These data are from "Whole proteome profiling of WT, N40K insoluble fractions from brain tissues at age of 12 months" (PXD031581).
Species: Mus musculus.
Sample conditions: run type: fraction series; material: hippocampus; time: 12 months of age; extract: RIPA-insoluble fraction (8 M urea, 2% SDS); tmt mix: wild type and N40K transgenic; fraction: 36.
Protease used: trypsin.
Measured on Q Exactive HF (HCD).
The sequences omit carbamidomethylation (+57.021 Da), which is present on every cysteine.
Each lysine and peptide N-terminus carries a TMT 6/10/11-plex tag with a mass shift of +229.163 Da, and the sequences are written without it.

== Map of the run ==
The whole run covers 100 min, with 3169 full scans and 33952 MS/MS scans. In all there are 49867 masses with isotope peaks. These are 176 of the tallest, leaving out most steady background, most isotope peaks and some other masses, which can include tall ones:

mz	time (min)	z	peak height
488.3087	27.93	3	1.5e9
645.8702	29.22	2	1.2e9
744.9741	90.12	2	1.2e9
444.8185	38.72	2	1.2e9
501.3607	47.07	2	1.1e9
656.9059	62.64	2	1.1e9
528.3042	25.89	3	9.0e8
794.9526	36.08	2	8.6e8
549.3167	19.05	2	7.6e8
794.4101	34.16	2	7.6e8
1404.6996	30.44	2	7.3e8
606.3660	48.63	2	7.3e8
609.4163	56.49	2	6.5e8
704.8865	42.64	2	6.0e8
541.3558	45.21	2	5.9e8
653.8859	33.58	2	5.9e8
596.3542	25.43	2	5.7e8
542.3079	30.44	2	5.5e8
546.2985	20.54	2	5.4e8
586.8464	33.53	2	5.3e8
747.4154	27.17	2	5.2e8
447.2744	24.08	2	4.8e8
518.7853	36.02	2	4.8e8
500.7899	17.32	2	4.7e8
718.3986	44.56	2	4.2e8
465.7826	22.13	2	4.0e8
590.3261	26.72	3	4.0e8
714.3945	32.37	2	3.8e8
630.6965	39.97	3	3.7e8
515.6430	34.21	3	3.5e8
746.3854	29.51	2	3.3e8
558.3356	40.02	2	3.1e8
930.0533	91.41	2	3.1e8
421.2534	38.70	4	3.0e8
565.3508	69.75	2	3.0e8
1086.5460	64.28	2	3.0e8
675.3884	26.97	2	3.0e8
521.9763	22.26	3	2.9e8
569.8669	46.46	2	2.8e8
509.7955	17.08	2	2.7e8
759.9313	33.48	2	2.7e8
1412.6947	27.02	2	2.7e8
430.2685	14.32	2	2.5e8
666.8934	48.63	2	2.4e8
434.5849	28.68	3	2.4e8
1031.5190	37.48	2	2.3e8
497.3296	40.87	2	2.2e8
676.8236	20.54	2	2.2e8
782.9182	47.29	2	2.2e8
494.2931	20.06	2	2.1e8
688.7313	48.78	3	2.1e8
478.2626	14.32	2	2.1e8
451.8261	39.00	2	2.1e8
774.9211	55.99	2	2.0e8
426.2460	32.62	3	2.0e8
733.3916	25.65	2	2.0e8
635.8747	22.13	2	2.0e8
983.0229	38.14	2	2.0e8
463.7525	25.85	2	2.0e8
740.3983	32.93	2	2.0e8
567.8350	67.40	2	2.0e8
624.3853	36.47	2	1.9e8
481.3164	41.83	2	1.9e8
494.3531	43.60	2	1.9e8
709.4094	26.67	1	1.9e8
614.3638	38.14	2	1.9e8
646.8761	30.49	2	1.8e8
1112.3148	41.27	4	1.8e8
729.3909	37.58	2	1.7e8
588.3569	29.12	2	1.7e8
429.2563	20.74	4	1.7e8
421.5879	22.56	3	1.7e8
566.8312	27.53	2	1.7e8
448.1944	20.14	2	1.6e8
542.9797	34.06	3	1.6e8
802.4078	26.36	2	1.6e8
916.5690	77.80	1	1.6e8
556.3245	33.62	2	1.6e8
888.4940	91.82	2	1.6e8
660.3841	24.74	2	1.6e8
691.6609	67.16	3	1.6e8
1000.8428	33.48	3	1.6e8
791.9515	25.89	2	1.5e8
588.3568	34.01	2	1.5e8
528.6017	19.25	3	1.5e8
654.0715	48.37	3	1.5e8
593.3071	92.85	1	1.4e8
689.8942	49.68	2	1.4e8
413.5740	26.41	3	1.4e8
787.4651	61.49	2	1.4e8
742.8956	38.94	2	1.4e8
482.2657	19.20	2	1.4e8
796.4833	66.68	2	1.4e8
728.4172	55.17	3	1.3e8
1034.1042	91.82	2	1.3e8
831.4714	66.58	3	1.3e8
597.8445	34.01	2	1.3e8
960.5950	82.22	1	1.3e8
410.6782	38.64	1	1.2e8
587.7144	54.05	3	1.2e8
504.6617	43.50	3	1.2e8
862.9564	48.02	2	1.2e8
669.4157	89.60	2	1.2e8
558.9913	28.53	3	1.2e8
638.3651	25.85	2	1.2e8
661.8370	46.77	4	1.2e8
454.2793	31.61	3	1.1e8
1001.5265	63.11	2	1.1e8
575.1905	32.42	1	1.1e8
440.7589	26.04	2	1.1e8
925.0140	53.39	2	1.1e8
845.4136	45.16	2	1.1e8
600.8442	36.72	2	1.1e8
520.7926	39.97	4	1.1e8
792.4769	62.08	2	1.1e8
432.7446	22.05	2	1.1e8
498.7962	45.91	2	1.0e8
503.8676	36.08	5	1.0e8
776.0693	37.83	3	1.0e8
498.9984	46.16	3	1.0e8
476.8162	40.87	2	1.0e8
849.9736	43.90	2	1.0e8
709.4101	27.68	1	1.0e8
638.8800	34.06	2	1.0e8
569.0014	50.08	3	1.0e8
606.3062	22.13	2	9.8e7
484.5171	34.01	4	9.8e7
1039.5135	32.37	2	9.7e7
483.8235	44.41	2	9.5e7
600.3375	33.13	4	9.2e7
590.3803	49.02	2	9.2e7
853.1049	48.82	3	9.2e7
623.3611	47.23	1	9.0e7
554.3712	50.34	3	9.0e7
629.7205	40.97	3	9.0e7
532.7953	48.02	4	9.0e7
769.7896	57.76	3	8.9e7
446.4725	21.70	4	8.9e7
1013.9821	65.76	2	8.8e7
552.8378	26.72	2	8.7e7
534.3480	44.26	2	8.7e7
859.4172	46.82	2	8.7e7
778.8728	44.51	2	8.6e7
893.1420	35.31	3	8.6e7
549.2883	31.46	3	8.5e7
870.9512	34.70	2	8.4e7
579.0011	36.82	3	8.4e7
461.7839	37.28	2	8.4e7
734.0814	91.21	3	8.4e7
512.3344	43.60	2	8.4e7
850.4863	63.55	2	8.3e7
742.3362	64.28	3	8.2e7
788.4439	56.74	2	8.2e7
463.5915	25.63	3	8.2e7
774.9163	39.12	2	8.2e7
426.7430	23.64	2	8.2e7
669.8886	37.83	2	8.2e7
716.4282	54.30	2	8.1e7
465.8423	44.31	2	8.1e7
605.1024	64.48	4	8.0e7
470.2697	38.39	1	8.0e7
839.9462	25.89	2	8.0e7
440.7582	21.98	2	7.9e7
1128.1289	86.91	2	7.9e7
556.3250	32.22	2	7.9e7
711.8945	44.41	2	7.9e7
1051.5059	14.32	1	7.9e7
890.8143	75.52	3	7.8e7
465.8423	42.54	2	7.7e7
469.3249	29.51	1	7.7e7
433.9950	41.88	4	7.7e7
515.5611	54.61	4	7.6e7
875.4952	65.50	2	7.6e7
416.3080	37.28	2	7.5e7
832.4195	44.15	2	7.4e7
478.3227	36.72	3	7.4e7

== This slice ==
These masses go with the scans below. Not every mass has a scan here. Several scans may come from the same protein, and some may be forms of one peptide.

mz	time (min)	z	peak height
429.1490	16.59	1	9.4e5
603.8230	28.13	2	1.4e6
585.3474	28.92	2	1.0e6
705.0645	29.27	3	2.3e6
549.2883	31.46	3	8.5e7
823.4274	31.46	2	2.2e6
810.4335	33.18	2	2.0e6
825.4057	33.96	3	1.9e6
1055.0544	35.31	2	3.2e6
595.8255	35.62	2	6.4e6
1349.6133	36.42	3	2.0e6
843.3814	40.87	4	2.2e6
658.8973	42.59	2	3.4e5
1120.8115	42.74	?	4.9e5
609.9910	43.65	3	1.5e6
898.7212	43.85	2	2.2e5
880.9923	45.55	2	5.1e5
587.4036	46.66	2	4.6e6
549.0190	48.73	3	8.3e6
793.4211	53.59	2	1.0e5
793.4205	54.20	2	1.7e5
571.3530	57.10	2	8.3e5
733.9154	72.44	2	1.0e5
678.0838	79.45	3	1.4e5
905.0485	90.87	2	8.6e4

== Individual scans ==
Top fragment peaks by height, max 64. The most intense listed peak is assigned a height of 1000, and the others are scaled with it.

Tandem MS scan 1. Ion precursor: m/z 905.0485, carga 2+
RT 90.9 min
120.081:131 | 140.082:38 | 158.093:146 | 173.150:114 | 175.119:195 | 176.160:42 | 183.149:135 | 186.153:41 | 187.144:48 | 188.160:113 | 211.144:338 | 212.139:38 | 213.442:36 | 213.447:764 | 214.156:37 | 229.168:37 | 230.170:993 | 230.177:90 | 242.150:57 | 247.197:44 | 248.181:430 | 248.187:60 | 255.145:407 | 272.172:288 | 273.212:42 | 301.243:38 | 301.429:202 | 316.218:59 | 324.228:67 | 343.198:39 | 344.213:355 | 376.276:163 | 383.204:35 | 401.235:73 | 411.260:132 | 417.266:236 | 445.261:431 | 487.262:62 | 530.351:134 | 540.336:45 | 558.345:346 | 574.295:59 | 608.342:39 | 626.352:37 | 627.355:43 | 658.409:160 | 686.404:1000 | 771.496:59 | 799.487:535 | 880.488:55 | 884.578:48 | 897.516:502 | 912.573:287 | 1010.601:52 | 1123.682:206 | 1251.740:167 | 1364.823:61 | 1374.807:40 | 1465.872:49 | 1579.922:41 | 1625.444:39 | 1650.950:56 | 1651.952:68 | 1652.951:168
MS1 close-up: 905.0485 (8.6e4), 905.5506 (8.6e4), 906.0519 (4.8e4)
Likeliest peptide: NTLQLIPLLSSQPR (prob. 99%)
Protein: Centrosomal protein of 126 kDa (Cep126, Q0VBV7)
Peak annotations: 175.119 (y1), 272.172 (y2), 487.262 (y4), 574.295 (y5), 897.516 (y8), 1010.601 (y9), 1123.682 (y10), 1251.740 (y11), 1364.823 (y12), 1465.872 (y13), 344.213 (b1), 445.261 (b2), 558.345 (b3), 686.404 (b4), 799.487 (b5), 912.573 (b6), 158.093 (y1-NH3), 255.145 (y2-NH3), 383.204 (y3-NH3), 880.488 (y8-NH3), 540.336 (b3-H2O), 316.218 (a1), 417.266 (a2), 530.351 (a3), 658.409 (a4), 771.496 (a5), 884.578 (a6), 183.149 (IP-CO internal), 211.144 (IP internal), 214.156 (LQ-CO internal), 242.150 (LQ internal), 324.228 (LIP internal), 343.198 (TLQ internal), 411.260 (PLLS internal), 626.352 (PLLSSQ internal), 230.170 (whole tag)

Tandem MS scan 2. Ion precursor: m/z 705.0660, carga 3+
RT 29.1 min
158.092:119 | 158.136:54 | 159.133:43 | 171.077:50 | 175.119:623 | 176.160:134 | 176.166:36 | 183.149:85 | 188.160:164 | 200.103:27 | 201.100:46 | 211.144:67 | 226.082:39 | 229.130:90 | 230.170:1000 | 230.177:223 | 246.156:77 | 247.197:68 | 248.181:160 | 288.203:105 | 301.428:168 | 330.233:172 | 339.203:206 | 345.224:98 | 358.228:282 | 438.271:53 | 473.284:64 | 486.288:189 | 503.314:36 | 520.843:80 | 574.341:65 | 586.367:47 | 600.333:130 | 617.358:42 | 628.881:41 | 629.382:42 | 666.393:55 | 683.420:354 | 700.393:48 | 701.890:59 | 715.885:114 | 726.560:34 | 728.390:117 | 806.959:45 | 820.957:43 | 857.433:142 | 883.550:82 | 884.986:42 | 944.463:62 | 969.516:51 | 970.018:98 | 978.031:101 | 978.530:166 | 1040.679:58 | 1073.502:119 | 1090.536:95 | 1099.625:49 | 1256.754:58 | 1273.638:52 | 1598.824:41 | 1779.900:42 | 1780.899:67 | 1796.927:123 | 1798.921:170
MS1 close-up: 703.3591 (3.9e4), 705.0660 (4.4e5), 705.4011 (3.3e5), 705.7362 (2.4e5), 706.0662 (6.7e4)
Likeliest peptide: QQNQESEKPLQVAR (prob. 99%)
Protein: Myeloid differentiation primary response protein MyD88 (Myd88, P22366)
Peak annotations: 175.119 (y1), 246.156 (y2), 345.224 (y3), 473.284 (y4), 586.367 (y5), 683.420 (y6), 1040.679 (y7), 520.843 (y7^2), 1256.754 (y9), 628.881 (y9^2), 358.228 (b1), 486.288 (b2), 600.333 (b3), 728.390 (b4), 857.433 (b5), 944.463 (b6), 1073.502 (b7), 715.885 (b8^2), 820.957 (b10^2), 884.986 (b11^2), 158.092 (y1-NH3), 229.130 (y2-NH3), 666.393 (y6-NH3), 330.233 (a1), 700.393 (a4), 183.149 (PL-CO internal), 211.144 (PL internal), 339.203 (PLQ internal), 438.271 (PLQV internal), 574.341 (SEK internal), 230.170 (whole tag), 629.382 (y9^2 isotope)

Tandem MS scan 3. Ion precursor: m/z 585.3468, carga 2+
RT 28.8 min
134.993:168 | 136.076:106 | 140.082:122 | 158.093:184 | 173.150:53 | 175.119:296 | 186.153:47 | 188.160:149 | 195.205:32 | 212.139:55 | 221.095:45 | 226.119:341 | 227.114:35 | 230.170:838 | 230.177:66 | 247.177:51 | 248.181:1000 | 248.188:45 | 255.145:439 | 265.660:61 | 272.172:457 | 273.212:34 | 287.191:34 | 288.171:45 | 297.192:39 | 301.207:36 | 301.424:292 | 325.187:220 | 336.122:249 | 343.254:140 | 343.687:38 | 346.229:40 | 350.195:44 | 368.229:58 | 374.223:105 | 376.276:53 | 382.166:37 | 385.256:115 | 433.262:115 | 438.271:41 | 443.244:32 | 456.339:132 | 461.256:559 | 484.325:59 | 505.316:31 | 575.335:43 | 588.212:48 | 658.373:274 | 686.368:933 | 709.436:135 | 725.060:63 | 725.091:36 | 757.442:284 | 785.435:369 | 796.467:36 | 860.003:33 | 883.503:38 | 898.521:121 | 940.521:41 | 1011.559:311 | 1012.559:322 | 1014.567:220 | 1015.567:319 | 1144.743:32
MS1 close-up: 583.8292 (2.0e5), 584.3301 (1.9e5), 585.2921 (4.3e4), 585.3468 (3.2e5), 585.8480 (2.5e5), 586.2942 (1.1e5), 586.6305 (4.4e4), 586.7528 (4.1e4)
Likeliest peptide: GSSPQVLPR (prob. 99%)
Protein: Immunoglobulin superfamily member 11 (Igsf11, P0C673)
Peak annotations: 175.119 (y1), 272.172 (y2), 385.256 (y3), 484.325 (y4), 709.436 (y6), 796.467 (y7), 883.503 (y8), 287.191 (b1), 374.223 (b2), 461.256 (b3), 686.368 (b5), 785.435 (b6), 898.521 (b7), 158.093 (y1-NH3), 255.145 (y2-NH3), 368.229 (y3-NH3), 443.244 (b3-H2O), 346.229 (a2), 433.262 (a3), 658.373 (a5), 757.442 (a6), 325.187 (PQV internal), 438.271 (PQVL internal), 230.170 (whole tag)

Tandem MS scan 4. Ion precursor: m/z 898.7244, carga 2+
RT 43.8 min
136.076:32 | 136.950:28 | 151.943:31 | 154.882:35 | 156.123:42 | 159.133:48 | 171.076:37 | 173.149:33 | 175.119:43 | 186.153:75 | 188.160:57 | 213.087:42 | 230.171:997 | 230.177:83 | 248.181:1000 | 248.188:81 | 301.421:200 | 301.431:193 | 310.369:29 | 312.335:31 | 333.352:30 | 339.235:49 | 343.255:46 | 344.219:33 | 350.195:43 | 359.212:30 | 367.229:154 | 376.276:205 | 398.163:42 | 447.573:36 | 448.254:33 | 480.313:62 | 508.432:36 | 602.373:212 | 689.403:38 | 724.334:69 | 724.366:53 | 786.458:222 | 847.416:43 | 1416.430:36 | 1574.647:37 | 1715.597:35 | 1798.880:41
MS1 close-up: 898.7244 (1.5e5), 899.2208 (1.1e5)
Likeliest peptide: unidentified

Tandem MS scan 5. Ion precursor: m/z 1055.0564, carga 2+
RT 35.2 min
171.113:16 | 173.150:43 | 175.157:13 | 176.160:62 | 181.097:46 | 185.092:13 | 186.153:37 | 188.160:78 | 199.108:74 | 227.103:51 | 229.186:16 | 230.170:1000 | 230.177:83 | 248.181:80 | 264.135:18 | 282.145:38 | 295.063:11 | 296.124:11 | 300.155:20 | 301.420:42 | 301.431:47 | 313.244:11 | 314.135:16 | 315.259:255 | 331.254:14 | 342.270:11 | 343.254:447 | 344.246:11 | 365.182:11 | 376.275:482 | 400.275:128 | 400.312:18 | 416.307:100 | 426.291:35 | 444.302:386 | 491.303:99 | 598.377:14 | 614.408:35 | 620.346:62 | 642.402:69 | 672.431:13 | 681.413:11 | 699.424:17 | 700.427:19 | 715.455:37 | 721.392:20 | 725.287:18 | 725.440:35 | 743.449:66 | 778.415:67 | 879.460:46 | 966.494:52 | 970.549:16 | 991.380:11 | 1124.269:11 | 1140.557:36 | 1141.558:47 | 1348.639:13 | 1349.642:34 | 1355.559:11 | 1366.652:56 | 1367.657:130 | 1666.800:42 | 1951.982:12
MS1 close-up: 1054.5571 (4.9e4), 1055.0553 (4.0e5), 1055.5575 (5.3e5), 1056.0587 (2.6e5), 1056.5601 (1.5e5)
Likeliest peptide: LTPTTPESSSTGTEDK (prob. 99%)
Protein: Sequestosome-1 (Sqstm1, Q64337)
Peak annotations: 376.275 (y1), 491.303 (y2), 620.346 (y3), 721.392 (y4), 778.415 (y5), 879.460 (y6), 966.494 (y7), 1140.557 (y9), 1366.652 (y11), 343.254 (b1), 444.302 (b2), 642.402 (b4), 743.449 (b5), 1348.639 (y11-H2O), 426.291 (b2-H2O), 725.440 (b5-H2O), 315.259 (a1), 416.307 (a2), 614.408 (a4), 715.455 (a5), 171.113 (TP-CO internal), 181.097 (TP-H2O internal), 199.108 (TP internal), 227.103 (PE internal), 282.145 (TPT-H2O internal), 296.124 (PES-H2O internal), 300.155 (TPT internal), 314.135 (PES internal), 230.170 (whole tag), 1141.558 (y9 isotope)

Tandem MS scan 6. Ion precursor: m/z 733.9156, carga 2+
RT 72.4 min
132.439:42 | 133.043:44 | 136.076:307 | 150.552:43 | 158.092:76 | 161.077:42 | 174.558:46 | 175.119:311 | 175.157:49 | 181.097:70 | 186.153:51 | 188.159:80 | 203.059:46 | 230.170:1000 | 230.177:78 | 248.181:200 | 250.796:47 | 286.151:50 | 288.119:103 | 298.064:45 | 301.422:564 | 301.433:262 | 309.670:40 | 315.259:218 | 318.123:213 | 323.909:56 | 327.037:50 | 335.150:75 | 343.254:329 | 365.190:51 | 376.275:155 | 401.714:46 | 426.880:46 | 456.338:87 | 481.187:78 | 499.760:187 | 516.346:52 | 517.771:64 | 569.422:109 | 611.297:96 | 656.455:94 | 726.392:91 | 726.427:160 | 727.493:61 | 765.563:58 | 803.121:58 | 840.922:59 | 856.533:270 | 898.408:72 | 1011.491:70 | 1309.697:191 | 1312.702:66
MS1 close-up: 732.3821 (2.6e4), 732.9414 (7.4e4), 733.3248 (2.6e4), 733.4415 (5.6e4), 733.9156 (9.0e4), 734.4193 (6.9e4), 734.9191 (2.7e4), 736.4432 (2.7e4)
Likeliest peptide: LLLSAELYCR (prob. 99%)
Protein: Calmodulin-regulated spectrin-associated protein 2 (Camsap2, Q8C1B1) (or a close relative)
Peak annotations: 175.119 (y1), 335.150 (y2), 611.297 (y4), 898.408 (y7), 1011.491 (y8), 343.254 (b1), 456.338 (b2), 569.422 (b3), 656.455 (b4), 727.493 (b5), 856.533 (b6), 158.092 (y1-NH3), 318.123 (y2-NH3), 481.187 (y3-NH3), 315.259 (a1), 288.119 (SAE internal), 133.043 (immonium C(cam)), 136.076 (immonium Y), 230.170 (whole tag)

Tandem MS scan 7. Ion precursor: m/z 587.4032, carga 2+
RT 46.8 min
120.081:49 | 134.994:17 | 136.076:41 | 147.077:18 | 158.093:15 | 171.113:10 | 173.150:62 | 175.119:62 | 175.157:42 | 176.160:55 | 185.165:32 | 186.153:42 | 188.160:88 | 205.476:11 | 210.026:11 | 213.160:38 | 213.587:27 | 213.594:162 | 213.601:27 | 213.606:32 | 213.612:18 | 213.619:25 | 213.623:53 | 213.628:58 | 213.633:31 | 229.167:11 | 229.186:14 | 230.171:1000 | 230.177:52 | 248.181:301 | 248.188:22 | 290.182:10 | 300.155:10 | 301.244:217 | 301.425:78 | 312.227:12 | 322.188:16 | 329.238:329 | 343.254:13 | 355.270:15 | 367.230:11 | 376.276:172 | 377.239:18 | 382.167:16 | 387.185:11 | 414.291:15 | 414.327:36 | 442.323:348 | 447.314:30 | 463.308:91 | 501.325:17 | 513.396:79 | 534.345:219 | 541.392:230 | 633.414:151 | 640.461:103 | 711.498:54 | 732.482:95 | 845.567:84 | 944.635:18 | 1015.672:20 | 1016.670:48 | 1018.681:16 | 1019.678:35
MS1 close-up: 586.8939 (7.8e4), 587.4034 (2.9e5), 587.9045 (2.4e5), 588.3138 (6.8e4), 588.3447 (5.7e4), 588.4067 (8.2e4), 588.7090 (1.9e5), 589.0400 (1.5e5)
Likeliest peptide: VLVVASK (prob. 95%)
Protein: Huntingtin-interacting protein 1 (Hip1, Q8VD75)
Peak annotations: 376.276 (y1), 463.308 (y2), 534.345 (y3), 633.414 (y4), 732.482 (y5), 845.567 (y6), 329.238 (b1), 442.323 (b2), 541.392 (b3), 640.461 (b4), 711.498 (b5), 301.244 (a1), 414.327 (a2), 513.396 (a3), 171.113 (VA internal), 185.165 (LV-CO internal), 213.160 (LV internal), 312.227 (LVV internal), 230.171 (whole tag)

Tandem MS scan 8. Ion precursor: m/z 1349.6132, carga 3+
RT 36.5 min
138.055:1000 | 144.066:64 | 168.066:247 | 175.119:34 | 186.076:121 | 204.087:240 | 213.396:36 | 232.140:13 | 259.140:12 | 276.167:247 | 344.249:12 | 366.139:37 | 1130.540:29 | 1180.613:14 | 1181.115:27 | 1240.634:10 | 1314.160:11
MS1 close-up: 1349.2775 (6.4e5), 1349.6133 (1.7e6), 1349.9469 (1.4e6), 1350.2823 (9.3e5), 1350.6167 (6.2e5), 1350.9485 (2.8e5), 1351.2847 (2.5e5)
Likeliest peptide: no peptide assigned

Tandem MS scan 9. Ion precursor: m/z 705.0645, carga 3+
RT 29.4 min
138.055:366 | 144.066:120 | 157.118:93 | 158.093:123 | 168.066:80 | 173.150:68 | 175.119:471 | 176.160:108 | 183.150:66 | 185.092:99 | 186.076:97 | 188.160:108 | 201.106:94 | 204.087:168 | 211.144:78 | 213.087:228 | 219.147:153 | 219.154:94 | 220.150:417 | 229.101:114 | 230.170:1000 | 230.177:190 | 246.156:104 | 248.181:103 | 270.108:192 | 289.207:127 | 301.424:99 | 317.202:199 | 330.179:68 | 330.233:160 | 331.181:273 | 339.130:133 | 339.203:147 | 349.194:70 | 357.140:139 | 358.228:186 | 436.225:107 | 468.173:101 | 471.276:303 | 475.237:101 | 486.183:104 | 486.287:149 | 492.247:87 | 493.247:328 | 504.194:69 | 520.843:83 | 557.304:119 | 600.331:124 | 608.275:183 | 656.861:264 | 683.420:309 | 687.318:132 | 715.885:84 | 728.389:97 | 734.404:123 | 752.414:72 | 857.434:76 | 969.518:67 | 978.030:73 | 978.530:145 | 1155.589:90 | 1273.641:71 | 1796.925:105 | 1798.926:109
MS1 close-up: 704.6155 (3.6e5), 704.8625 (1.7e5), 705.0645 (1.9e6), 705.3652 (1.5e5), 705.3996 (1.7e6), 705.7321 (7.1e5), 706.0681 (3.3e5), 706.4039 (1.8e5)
The same precursor as scan 2 and at about the same time. Recurring here: scan 2's b3, b4, b5, b8^2, y1, y2, y6 and y7^2.
Likeliest peptide: QQNQESEKPLQVAR (prob. 99%)
Protein: Myeloid differentiation primary response protein MyD88 (Myd88, P22366)
Peak annotations: 175.119 (y1), 246.156 (y2), 683.420 (y6), 520.843 (y7^2), 358.228 (b1), 486.287 (b2), 600.331 (b3), 728.389 (b4), 857.434 (b5), 715.885 (b8^2), 158.093 (y1-NH3), 330.233 (a1), 230.170 (whole tag)

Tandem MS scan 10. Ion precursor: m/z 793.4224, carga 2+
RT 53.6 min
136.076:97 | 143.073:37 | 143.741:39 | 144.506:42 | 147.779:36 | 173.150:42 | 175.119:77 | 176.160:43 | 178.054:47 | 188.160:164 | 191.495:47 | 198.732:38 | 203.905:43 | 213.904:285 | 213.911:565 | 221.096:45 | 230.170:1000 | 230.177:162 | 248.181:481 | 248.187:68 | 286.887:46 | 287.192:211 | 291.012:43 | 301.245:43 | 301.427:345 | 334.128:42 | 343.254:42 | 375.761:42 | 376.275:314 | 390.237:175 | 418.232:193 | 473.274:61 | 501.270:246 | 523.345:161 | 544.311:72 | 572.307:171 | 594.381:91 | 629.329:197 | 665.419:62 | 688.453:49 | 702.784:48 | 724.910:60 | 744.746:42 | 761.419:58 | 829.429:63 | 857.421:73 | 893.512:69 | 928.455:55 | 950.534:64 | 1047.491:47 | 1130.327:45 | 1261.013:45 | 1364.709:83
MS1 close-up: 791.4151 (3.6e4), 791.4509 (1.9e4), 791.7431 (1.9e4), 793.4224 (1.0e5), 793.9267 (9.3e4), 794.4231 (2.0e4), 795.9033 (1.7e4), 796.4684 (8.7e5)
Likeliest peptide: GMM[Oxidation]AGPMAAFK (prob. 98%)
Protein: Cytokine-like nuclear factor N-PAC (Glyr1, Q922P9)
Peak annotations: 376.275 (y1), 523.345 (y2), 594.381 (y3), 665.419 (y4), 893.512 (y6), 950.534 (y7), 287.192 (b1), 418.232 (b2), 501.270 (b3-CH4SO), 572.307 (b4-CH4SO), 629.329 (b5-CH4SO), 857.421 (b7-CH4SO), 928.455 (b8-CH4SO), 390.237 (a2), 761.419 (precursor-CH4SO^2), 230.170 (whole tag)

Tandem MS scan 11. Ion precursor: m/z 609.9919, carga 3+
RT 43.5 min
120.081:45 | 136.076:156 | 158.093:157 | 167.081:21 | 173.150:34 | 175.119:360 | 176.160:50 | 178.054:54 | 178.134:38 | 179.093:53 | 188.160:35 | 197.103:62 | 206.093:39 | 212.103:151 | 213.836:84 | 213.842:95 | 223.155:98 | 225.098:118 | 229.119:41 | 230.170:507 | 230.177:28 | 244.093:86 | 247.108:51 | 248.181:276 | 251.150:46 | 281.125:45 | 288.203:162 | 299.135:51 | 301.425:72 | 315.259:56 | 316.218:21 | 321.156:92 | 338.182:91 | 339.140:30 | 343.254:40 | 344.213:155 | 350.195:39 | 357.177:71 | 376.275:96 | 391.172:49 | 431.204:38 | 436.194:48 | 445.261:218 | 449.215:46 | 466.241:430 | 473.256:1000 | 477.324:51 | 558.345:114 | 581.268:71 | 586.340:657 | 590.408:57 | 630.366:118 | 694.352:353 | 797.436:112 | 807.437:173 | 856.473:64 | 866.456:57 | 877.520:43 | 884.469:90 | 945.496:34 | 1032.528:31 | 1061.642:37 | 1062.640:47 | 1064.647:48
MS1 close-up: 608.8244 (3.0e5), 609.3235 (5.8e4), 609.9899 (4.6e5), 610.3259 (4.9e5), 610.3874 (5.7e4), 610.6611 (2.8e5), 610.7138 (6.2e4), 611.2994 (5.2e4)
Likeliest peptide: NEIPNSHILDQYR (prob. 99%)
Protein: Cystathionine beta-synthase (Cbs, Q91WT9)
Peak annotations: 175.119 (y1), 338.182 (y2), 466.241 (y3), 581.268 (y4), 694.352 (y5), 807.437 (y6), 344.213 (b1), 473.256 (b2), 586.340 (b3), 797.436 (b5), 884.469 (b6), 158.093 (y1-NH3), 321.156 (y2-NH3), 449.215 (y3-NH3), 866.456 (b6-H2O), 316.218 (a1), 445.261 (a2), 558.345 (a3), 856.473 (a6), 197.103 (SH-CO internal), 212.103 (PN internal), 223.155 (HI-CO internal), 225.098 (SH internal), 229.119 (LD internal), 244.093 (DQ internal), 251.150 (HI internal), 281.125 (PNS-H2O internal), 299.135 (PNS internal), 339.140 (NSH internal), 357.177 (LDQ internal), 436.194 (PNSH internal), 136.076 (immonium Y), 230.170 (whole tag)

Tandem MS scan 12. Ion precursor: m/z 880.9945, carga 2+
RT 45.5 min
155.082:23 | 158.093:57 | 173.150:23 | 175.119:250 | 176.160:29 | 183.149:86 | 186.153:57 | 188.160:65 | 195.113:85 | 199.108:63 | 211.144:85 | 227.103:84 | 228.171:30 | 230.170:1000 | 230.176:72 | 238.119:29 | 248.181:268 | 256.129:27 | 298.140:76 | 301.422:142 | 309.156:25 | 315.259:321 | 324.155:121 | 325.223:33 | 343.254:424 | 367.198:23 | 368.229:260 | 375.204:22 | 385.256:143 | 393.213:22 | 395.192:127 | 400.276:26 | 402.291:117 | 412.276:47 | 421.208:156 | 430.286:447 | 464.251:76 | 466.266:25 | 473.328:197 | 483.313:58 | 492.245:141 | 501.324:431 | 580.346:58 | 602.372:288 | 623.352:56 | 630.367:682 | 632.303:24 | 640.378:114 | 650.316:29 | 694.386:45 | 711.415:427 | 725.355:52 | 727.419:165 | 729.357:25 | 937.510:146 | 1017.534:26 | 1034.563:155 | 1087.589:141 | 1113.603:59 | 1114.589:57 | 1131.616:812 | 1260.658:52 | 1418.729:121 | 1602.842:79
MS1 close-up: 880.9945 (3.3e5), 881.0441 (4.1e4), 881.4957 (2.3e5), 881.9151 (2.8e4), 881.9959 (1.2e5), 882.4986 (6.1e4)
Likeliest peptide: LSAEPPPEAPGTPLR (prob. 99%)
Protein: Immunoglobulin superfamily containing leucine-rich repeat protein 2 (Islr2, Q5RKR3)
Peak annotations: 175.119 (y1), 385.256 (y3), 640.378 (y6), 711.415 (y7), 937.510 (y9), 1034.563 (y10), 1131.616 (y11), 1260.658 (y12), 1418.729 (y14), 343.254 (b1), 430.286 (b2), 501.324 (b3), 630.367 (b4), 727.419 (b5), 158.093 (y1-NH3), 368.229 (y3-NH3), 623.352 (y6-NH3), 694.386 (y7-NH3), 1017.534 (y10-NH3), 1113.603 (y11-H2O), 1114.589 (y11-NH3), 412.276 (b2-H2O), 483.313 (b3-H2O), 315.259 (a1), 402.291 (a2), 473.328 (a3), 602.372 (a4), 155.082 (PG internal), 183.149 (PL-CO internal), 195.113 (PP internal), 199.108 (TP internal), 211.144 (PL internal), 227.103 (EP internal), 238.119 (PGT-H2O internal), 256.129 (PGT internal), 298.140 (AEP internal), 324.155 (EPP internal), 395.192 (AEPP internal), 421.208 (EPPP internal), 466.266 (PGTPL internal), 492.245 (PPPEA internal), 230.170 (whole tag)

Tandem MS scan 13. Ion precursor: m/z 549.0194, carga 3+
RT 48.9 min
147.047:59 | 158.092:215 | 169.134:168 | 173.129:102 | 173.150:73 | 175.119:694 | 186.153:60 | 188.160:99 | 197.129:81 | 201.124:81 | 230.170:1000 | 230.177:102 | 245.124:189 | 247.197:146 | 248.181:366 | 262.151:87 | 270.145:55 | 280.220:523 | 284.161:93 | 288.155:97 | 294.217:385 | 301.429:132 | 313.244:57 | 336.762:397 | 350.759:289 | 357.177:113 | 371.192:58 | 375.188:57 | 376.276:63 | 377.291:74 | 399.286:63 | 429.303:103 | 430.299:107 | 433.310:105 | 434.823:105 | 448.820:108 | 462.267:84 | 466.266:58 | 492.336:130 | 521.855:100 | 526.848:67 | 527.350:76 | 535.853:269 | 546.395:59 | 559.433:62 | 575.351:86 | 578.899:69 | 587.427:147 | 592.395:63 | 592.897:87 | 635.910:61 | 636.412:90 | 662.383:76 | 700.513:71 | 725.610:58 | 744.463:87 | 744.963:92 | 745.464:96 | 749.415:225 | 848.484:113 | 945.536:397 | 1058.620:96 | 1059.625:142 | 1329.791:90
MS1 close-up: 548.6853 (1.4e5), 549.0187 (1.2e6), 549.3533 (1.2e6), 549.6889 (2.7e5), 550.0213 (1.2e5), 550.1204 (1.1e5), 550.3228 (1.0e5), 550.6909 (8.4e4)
Likeliest peptide: KLPVSSLSISR (prob. 99%)
Protein: Small ribosomal subunit protein mS27 (Mrps27, Q8BK72)
Peak annotations: 175.119 (y1), 262.151 (y2), 462.267 (y4), 575.351 (y5), 662.383 (y6), 749.415 (y7), 848.484 (y8), 945.536 (y9), 1058.620 (y10), 587.427 (b1), 294.217 (b1^2), 700.513 (b2), 350.759 (b2^2), 399.286 (b3^2), 448.820 (b4^2), 492.336 (b5^2), 535.853 (b6^2), 592.395 (b7^2), 635.910 (b8^2), 158.092 (y1-NH3), 245.124 (y2-NH3), 526.848 (b6-H2O^2), 559.433 (a1), 169.134 (PV-CO internal), 173.129 (SL-CO internal), 197.129 (PV internal), 201.124 (SL internal), 270.145 (SSL-H2O internal), 284.161 (PVS internal), 288.155 (SSL internal), 371.192 (PVSS internal), 375.188 (SSLS internal), 230.170 (whole tag), 527.350 (b6-H2O^2 isotope), 592.897 (b7^2 isotope), 636.412 (b8^2 isotope)

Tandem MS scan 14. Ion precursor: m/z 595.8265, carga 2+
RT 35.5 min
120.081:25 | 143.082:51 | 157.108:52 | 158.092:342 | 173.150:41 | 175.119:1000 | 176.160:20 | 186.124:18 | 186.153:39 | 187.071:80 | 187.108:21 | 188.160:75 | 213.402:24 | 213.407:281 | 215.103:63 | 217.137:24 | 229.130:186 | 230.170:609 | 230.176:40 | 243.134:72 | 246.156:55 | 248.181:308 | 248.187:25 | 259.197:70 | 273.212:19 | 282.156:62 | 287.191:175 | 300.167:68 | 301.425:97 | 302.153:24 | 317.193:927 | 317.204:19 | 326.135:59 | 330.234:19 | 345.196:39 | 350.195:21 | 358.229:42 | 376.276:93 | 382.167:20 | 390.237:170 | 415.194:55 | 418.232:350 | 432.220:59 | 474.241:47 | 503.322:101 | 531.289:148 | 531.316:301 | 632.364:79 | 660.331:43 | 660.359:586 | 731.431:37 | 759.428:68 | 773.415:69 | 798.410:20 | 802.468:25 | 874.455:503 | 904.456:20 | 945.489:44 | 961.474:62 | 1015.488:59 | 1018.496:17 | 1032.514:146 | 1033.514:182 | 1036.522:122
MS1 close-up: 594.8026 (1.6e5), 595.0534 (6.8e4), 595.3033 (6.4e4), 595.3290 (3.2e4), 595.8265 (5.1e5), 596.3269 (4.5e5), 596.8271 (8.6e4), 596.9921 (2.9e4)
Likeliest peptide: GMIEVDAAR (prob. 99%)
Protein: Serine/threonine-protein kinase BRSK2 (Brsk2, Q69Z98)
Peak annotations: 175.119 (y1), 246.156 (y2), 317.193 (y3), 432.220 (y4), 531.289 (y5), 660.331 (y6), 773.415 (y7), 904.456 (y8), 287.191 (b1), 418.232 (b2), 531.316 (b3), 660.359 (b4), 759.428 (b5), 874.455 (b6), 945.489 (b7), 157.108 (y1-H2O), 158.092 (y1-NH3), 229.130 (y2-NH3), 300.167 (y3-NH3), 415.194 (y4-NH3), 259.197 (a1), 390.237 (a2), 503.322 (a3), 632.364 (a4), 731.431 (a5), 143.082 (AA internal), 187.071 (DA internal), 187.108 (VD-CO internal), 215.103 (VD internal), 243.134 (IE internal), 230.170 (whole tag)

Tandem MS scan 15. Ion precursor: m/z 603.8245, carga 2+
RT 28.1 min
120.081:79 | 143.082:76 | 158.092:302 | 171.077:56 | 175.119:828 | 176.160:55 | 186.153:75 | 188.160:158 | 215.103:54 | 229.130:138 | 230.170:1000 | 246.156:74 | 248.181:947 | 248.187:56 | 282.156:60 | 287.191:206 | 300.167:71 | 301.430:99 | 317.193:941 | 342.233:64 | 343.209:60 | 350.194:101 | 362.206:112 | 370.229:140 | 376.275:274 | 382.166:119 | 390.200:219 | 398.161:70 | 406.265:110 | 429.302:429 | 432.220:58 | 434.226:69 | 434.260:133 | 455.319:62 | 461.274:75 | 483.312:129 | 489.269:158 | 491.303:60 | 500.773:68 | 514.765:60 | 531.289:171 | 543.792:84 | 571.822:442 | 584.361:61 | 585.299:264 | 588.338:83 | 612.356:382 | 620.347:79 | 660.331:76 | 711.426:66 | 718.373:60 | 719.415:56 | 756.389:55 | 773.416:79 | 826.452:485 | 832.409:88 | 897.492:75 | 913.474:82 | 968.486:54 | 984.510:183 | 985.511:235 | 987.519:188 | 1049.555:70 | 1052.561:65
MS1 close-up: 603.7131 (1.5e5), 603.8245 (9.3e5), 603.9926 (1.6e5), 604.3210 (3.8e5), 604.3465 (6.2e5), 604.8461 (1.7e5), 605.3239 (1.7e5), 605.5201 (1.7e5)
Against scan 14, the neutral mass is about 16.00 Da heavier. The peaks in common include scan 14's b1, y1, y2, y3, y4, y5, y6 and y7. Moved by the same mass: scan 14's b2 to 434.226.
Likeliest peptide: GM[Oxidation]IEVDAAR (prob. 99%)
Protein: Serine/threonine-protein kinase BRSK2 (Brsk2, Q69Z98)
Peak annotations: 175.119 (y1), 246.156 (y2), 317.193 (y3), 432.220 (y4), 531.289 (y5), 660.331 (y6), 773.416 (y7), 287.191 (b1), 434.226 (b2), 158.092 (y1-NH3), 229.130 (y2-NH3), 300.167 (y3-NH3), 756.389 (y7-NH3), 370.229 (b2-CH4SO), 483.312 (b3-CH4SO), 612.356 (b4-CH4SO), 711.426 (b5-CH4SO), 826.452 (b6-CH4SO), 897.492 (b7-CH4SO), 571.822 (precursor-CH4SO^2), 230.170 (whole tag)

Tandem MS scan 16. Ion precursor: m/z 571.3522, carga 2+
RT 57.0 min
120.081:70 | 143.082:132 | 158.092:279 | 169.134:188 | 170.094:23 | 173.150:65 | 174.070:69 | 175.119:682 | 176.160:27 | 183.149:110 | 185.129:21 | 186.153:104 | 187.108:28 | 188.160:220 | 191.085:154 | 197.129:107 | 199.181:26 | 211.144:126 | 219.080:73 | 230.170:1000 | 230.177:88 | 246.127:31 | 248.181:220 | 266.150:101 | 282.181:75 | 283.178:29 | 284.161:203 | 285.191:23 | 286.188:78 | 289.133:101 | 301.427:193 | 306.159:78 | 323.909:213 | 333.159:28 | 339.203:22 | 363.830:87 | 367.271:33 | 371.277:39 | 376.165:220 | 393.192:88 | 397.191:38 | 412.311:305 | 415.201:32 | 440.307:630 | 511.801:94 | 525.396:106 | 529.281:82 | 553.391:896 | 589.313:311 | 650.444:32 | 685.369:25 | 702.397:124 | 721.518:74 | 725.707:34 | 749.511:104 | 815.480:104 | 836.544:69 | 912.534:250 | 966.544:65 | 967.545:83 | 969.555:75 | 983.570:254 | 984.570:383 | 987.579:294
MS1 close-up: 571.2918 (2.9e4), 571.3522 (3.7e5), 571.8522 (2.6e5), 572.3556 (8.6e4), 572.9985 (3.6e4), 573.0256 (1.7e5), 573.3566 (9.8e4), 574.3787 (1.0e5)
Likeliest peptide: PLLPVSMR (prob. 99%)
Protein: Mitofusin-2 (Mfn2, Q80U63)
Peak annotations: 175.119 (y1), 306.159 (y2), 393.192 (y3), 589.313 (y5), 702.397 (y6), 815.480 (y7), 440.307 (b2), 553.391 (b3), 650.444 (b4), 749.511 (b5), 836.544 (b6), 158.092 (y1-NH3), 289.133 (y2-NH3), 376.165 (y3-NH3), 685.369 (y6-NH3), 412.311 (a2), 525.396 (a3), 721.518 (a5), 169.134 (PV-CO internal), 183.149 (LP-CO internal), 187.108 (VS internal), 191.085 (SM-CO internal), 197.129 (PV internal), 211.144 (LP internal), 219.080 (SM internal), 266.150 (PVS-H2O internal), 284.161 (PVS internal), 415.201 (PVSM internal), 230.170 (whole tag)

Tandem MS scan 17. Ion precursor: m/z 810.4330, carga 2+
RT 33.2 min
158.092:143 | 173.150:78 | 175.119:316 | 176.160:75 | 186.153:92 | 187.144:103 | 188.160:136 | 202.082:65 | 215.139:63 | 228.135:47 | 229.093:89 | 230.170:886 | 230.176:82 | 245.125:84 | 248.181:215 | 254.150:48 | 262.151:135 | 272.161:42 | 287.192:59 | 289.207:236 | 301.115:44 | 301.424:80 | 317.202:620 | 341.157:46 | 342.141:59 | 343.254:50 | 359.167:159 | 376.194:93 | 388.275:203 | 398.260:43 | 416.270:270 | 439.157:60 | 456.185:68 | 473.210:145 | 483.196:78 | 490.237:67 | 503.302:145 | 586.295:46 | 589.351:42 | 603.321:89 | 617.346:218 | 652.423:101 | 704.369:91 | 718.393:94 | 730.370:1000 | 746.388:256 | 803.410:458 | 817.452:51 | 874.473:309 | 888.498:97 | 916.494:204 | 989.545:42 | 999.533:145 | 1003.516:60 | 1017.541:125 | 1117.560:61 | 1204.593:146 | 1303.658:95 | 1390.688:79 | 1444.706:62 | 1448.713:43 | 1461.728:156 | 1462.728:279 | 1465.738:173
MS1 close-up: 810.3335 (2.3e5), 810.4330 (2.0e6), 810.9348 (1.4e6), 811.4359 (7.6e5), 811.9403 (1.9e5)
Likeliest peptide: SVSNEGLTLNNSR (prob. 99%)
Protein: Calmodulin-regulated spectrin-associated protein 2 (Camsap2, Q8C1B1)
Peak annotations: 175.119 (y1), 262.151 (y2), 376.194 (y3), 490.237 (y4), 603.321 (y5), 704.369 (y6), 817.452 (y7), 874.473 (y8), 1003.516 (y9), 1117.560 (y10), 1204.593 (y11), 1303.658 (y12), 317.202 (b1), 416.270 (b2), 503.302 (b3), 617.346 (b4), 746.388 (b5), 803.410 (b6), 916.494 (b7), 1017.541 (b8), 158.092 (y1-NH3), 245.125 (y2-NH3), 359.167 (y3-NH3), 473.210 (y4-NH3), 586.295 (y5-NH3), 398.260 (b2-H2O), 999.533 (b8-H2O), 289.207 (a1), 388.275 (a2), 589.351 (a4), 718.393 (a5), 888.498 (a7), 989.545 (a8), 187.144 (LT-CO internal), 202.082 (SN internal), 215.139 (LT internal), 228.135 (LN internal), 229.093 (NN internal), 254.150 (GLT-H2O internal), 272.161 (GLT internal), 301.115 (NEG internal), 230.170 (whole tag)

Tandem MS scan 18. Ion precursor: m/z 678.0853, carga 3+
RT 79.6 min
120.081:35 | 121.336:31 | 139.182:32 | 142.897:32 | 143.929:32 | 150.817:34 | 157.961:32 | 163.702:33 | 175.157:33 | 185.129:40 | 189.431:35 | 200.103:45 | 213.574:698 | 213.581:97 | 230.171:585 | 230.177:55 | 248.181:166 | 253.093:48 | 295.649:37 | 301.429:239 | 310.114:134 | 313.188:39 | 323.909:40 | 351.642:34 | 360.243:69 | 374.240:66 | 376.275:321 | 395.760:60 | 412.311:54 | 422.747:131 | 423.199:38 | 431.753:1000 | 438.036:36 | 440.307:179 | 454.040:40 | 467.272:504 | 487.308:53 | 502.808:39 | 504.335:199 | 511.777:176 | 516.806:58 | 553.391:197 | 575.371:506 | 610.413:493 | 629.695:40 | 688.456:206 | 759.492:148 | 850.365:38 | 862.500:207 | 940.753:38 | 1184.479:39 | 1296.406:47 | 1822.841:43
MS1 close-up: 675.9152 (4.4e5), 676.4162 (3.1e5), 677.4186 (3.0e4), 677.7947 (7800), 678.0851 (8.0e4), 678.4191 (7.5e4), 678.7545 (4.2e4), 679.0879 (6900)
Likeliest peptide: PLLGHDAVIQALAQK (prob. 99%)
Protein: Calmodulin-regulated spectrin-associated protein 2 (Camsap2, Q8C1B1)
Peak annotations: 376.275 (y1), 504.335 (y2), 575.371 (y3), 688.456 (y4), 759.492 (y5), 440.307 (b2), 553.391 (b3), 610.413 (b4), 374.240 (b5^2), 862.500 (b6), 431.753 (b6^2), 467.272 (b7^2), 516.806 (b8^2), 487.308 (y2-NH3), 422.747 (b6-H2O^2), 412.311 (a2), 185.129 (AL internal), 200.103 (QA internal), 253.093 (HD internal), 310.114 (GHD internal), 313.188 (IQA internal), 423.199 (LGHD internal), 230.171 (whole tag)

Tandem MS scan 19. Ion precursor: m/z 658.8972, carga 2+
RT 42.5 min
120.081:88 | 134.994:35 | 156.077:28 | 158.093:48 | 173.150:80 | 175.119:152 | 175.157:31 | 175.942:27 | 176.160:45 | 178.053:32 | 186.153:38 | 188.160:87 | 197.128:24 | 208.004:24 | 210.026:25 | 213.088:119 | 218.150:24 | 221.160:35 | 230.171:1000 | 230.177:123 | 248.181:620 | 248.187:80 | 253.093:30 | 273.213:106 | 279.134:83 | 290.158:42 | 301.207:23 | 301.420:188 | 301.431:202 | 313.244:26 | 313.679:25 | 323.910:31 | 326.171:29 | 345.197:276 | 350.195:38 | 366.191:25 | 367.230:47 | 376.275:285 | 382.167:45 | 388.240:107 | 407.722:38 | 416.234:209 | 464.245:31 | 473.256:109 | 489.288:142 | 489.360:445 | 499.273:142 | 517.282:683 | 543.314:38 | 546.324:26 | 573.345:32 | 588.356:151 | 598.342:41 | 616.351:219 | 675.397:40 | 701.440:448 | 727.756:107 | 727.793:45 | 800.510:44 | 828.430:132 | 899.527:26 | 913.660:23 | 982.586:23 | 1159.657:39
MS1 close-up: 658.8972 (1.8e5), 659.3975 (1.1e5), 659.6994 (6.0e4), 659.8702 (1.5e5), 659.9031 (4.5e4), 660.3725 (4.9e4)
Likeliest peptide: DATVPDLK (prob. 99%)
Protein: Iodotyrosine deiodinase 1 (Iyd, Q9DCX8)
Peak annotations: 376.275 (y1), 489.360 (y2), 701.440 (y4), 800.510 (y5), 345.197 (b1), 416.234 (b2), 517.282 (b3), 616.351 (b4), 828.430 (b6), 499.273 (b3-H2O), 598.342 (b4-H2O), 388.240 (a2), 489.288 (a3), 588.356 (a4), 197.128 (VP internal), 213.088 (PD internal), 326.171 (PDL internal), 230.171 (whole tag)

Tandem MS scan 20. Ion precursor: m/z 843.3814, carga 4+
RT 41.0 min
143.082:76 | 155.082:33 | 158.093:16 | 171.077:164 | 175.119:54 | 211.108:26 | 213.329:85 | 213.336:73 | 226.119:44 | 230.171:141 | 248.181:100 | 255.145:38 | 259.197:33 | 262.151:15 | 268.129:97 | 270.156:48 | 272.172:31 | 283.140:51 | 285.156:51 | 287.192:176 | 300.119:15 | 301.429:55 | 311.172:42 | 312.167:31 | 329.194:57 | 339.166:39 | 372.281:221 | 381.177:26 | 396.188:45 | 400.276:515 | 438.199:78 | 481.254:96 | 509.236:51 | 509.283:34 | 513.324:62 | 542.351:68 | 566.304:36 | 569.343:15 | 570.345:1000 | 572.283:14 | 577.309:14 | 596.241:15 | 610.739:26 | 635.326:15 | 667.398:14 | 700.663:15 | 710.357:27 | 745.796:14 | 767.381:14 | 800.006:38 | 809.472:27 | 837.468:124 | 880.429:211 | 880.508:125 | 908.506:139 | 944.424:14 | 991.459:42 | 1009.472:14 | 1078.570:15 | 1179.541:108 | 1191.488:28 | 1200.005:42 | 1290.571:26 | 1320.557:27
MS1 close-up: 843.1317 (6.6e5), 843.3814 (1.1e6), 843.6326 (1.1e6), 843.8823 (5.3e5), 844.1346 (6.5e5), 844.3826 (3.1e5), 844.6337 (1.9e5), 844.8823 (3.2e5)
Likeliest peptide: no reliable match

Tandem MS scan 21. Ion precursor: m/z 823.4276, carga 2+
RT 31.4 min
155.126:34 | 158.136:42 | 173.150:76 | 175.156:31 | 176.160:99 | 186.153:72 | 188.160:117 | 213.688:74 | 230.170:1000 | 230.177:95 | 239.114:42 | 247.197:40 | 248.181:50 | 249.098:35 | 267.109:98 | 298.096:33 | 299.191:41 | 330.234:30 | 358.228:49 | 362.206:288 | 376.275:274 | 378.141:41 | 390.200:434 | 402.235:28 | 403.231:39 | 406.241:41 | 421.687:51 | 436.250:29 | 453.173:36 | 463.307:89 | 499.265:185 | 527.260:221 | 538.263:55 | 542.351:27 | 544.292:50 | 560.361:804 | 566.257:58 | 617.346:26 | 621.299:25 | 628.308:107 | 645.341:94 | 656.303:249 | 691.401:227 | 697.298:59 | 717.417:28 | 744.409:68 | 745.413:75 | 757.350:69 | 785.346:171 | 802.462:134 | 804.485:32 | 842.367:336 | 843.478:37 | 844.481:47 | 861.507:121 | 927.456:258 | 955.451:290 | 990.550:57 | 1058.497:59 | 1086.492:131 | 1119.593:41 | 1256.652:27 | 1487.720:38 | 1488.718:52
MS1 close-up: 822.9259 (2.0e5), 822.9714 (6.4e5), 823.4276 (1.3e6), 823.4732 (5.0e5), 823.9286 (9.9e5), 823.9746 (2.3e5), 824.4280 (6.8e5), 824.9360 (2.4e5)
Likeliest peptide: CHEEGLMPSK (prob. 99%)
Protein: Laminin subunit beta-2 (Lamb2, Q61292)
Peak annotations: 376.275 (y1), 463.307 (y2), 560.361 (y3), 691.401 (y4), 804.485 (y5), 861.507 (y6), 990.550 (y7), 1119.593 (y8), 1256.652 (y9), 390.200 (b1), 527.260 (b2), 656.303 (b3), 785.346 (b4), 842.367 (b5), 421.687 (b5^2), 955.451 (b6), 1086.492 (b7), 542.351 (y3-H2O), 844.481 (y6-NH3), 362.206 (a1), 499.265 (a2), 628.308 (a3), 757.350 (a4), 927.456 (a6), 1058.497 (a7), 239.114 (HE-CO internal), 249.098 (HE-H2O internal), 267.109 (HE internal), 453.173 (HEEG internal), 230.170 (whole tag)

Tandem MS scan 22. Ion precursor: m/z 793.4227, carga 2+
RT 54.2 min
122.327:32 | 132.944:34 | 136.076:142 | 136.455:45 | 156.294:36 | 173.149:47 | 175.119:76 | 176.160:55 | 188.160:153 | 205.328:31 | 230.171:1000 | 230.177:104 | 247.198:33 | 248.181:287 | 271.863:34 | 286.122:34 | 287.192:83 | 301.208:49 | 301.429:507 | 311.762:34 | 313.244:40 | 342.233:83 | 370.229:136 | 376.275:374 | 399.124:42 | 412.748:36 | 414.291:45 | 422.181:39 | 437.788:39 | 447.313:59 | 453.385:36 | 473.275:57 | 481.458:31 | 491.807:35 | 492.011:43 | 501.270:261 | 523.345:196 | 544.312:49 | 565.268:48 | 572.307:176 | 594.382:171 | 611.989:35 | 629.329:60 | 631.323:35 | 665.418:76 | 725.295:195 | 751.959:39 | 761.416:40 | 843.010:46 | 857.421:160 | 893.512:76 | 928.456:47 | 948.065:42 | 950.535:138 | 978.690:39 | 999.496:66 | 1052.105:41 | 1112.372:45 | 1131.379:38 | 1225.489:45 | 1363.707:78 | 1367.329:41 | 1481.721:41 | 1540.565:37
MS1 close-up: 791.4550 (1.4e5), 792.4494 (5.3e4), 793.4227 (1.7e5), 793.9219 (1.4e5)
Same precursor as scan 10. Shared peaks include that scan's b1, y1, y2, y3, y4, y6 and y7.
Likeliest peptide: GMM[Oxidation]AGPMAAFK (prob. 60%); alternatively GM[Oxidation]MAGPMAAFK (prob. 35%)
Positional isomers that this scan does not fully resolve.
Protein: Cytokine-like nuclear factor N-PAC (Glyr1, Q922P9)
Peak annotations (best match): 376.275 (y1), 523.345 (y2), 594.382 (y3), 665.418 (y4), 893.512 (y6), 950.535 (y7), 287.192 (b1), 565.268 (b3), 501.270 (b3-CH4SO), 572.307 (b4-CH4SO), 629.329 (b5-CH4SO), 857.421 (b7-CH4SO), 928.456 (b8-CH4SO), 999.496 (b9-CH4SO), 761.416 (precursor-CH4SO^2), 230.171 (whole tag)

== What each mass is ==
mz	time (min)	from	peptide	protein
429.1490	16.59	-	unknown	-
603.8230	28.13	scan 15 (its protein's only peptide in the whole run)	GM[Oxidation]IEVDAAR	Brsk2 (rests on one peptide)
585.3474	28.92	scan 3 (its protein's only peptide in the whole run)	GSSPQVLPR	Igsf11 (rests on one peptide)
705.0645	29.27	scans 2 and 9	QQNQESEKPLQVAR	Myd88
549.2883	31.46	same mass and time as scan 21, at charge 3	CHEEGLMPSK	Lamb2
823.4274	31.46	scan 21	CHEEGLMPSK	Lamb2
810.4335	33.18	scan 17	SVSNEGLTLNNSR	Camsap2
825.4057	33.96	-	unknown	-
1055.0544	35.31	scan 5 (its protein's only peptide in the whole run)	LTPTTPESSSTGTEDK	Sqstm1 (rests on one peptide)
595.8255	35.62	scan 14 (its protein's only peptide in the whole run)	GMIEVDAAR	Brsk2 (rests on one peptide)
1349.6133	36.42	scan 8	unknown	-
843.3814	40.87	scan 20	unknown	-
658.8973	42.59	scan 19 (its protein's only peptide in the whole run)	DATVPDLK	Iyd (rests on one peptide)
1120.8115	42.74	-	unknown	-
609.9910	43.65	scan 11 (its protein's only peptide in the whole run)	NEIPNSHILDQYR	Cbs (rests on one peptide)
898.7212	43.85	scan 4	unknown	-
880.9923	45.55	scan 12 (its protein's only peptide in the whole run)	LSAEPPPEAPGTPLR	Islr2 (rests on one peptide)
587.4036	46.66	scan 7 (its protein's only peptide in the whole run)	VLVVASK	Hip1 (rests on one peptide)
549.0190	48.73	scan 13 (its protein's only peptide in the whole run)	KLPVSSLSISR	Mrps27 (rests on one peptide)
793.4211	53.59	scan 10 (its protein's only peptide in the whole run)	GMM[Oxidation]AGPMAAFK	Glyr1 (rests on one peptide)
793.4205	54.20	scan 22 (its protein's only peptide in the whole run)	GMM[Oxidation]AGPMAAFK (site uncertain)	Glyr1 (rests on one peptide)
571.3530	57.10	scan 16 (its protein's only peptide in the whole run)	PLLPVSMR	Mfn2 (rests on one peptide)
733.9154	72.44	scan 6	LLLSAELYCR	Camsap2 (or a close relative)
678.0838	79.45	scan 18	PLLGHDAVIQALAQK	Camsap2
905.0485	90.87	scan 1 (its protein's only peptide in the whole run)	NTLQLIPLLSSQPR	Cep126 (rests on one peptide)

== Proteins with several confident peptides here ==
- Scans 6, 17 and 18: 3 peptides of Calmodulin-regulated spectrin-associated protein 2 (Camsap2, Q8C1B1). These scans cover residues 74-83, 96-110 and 437-449 of its 1461 residues. 1 of the peptides could also come from a close relative.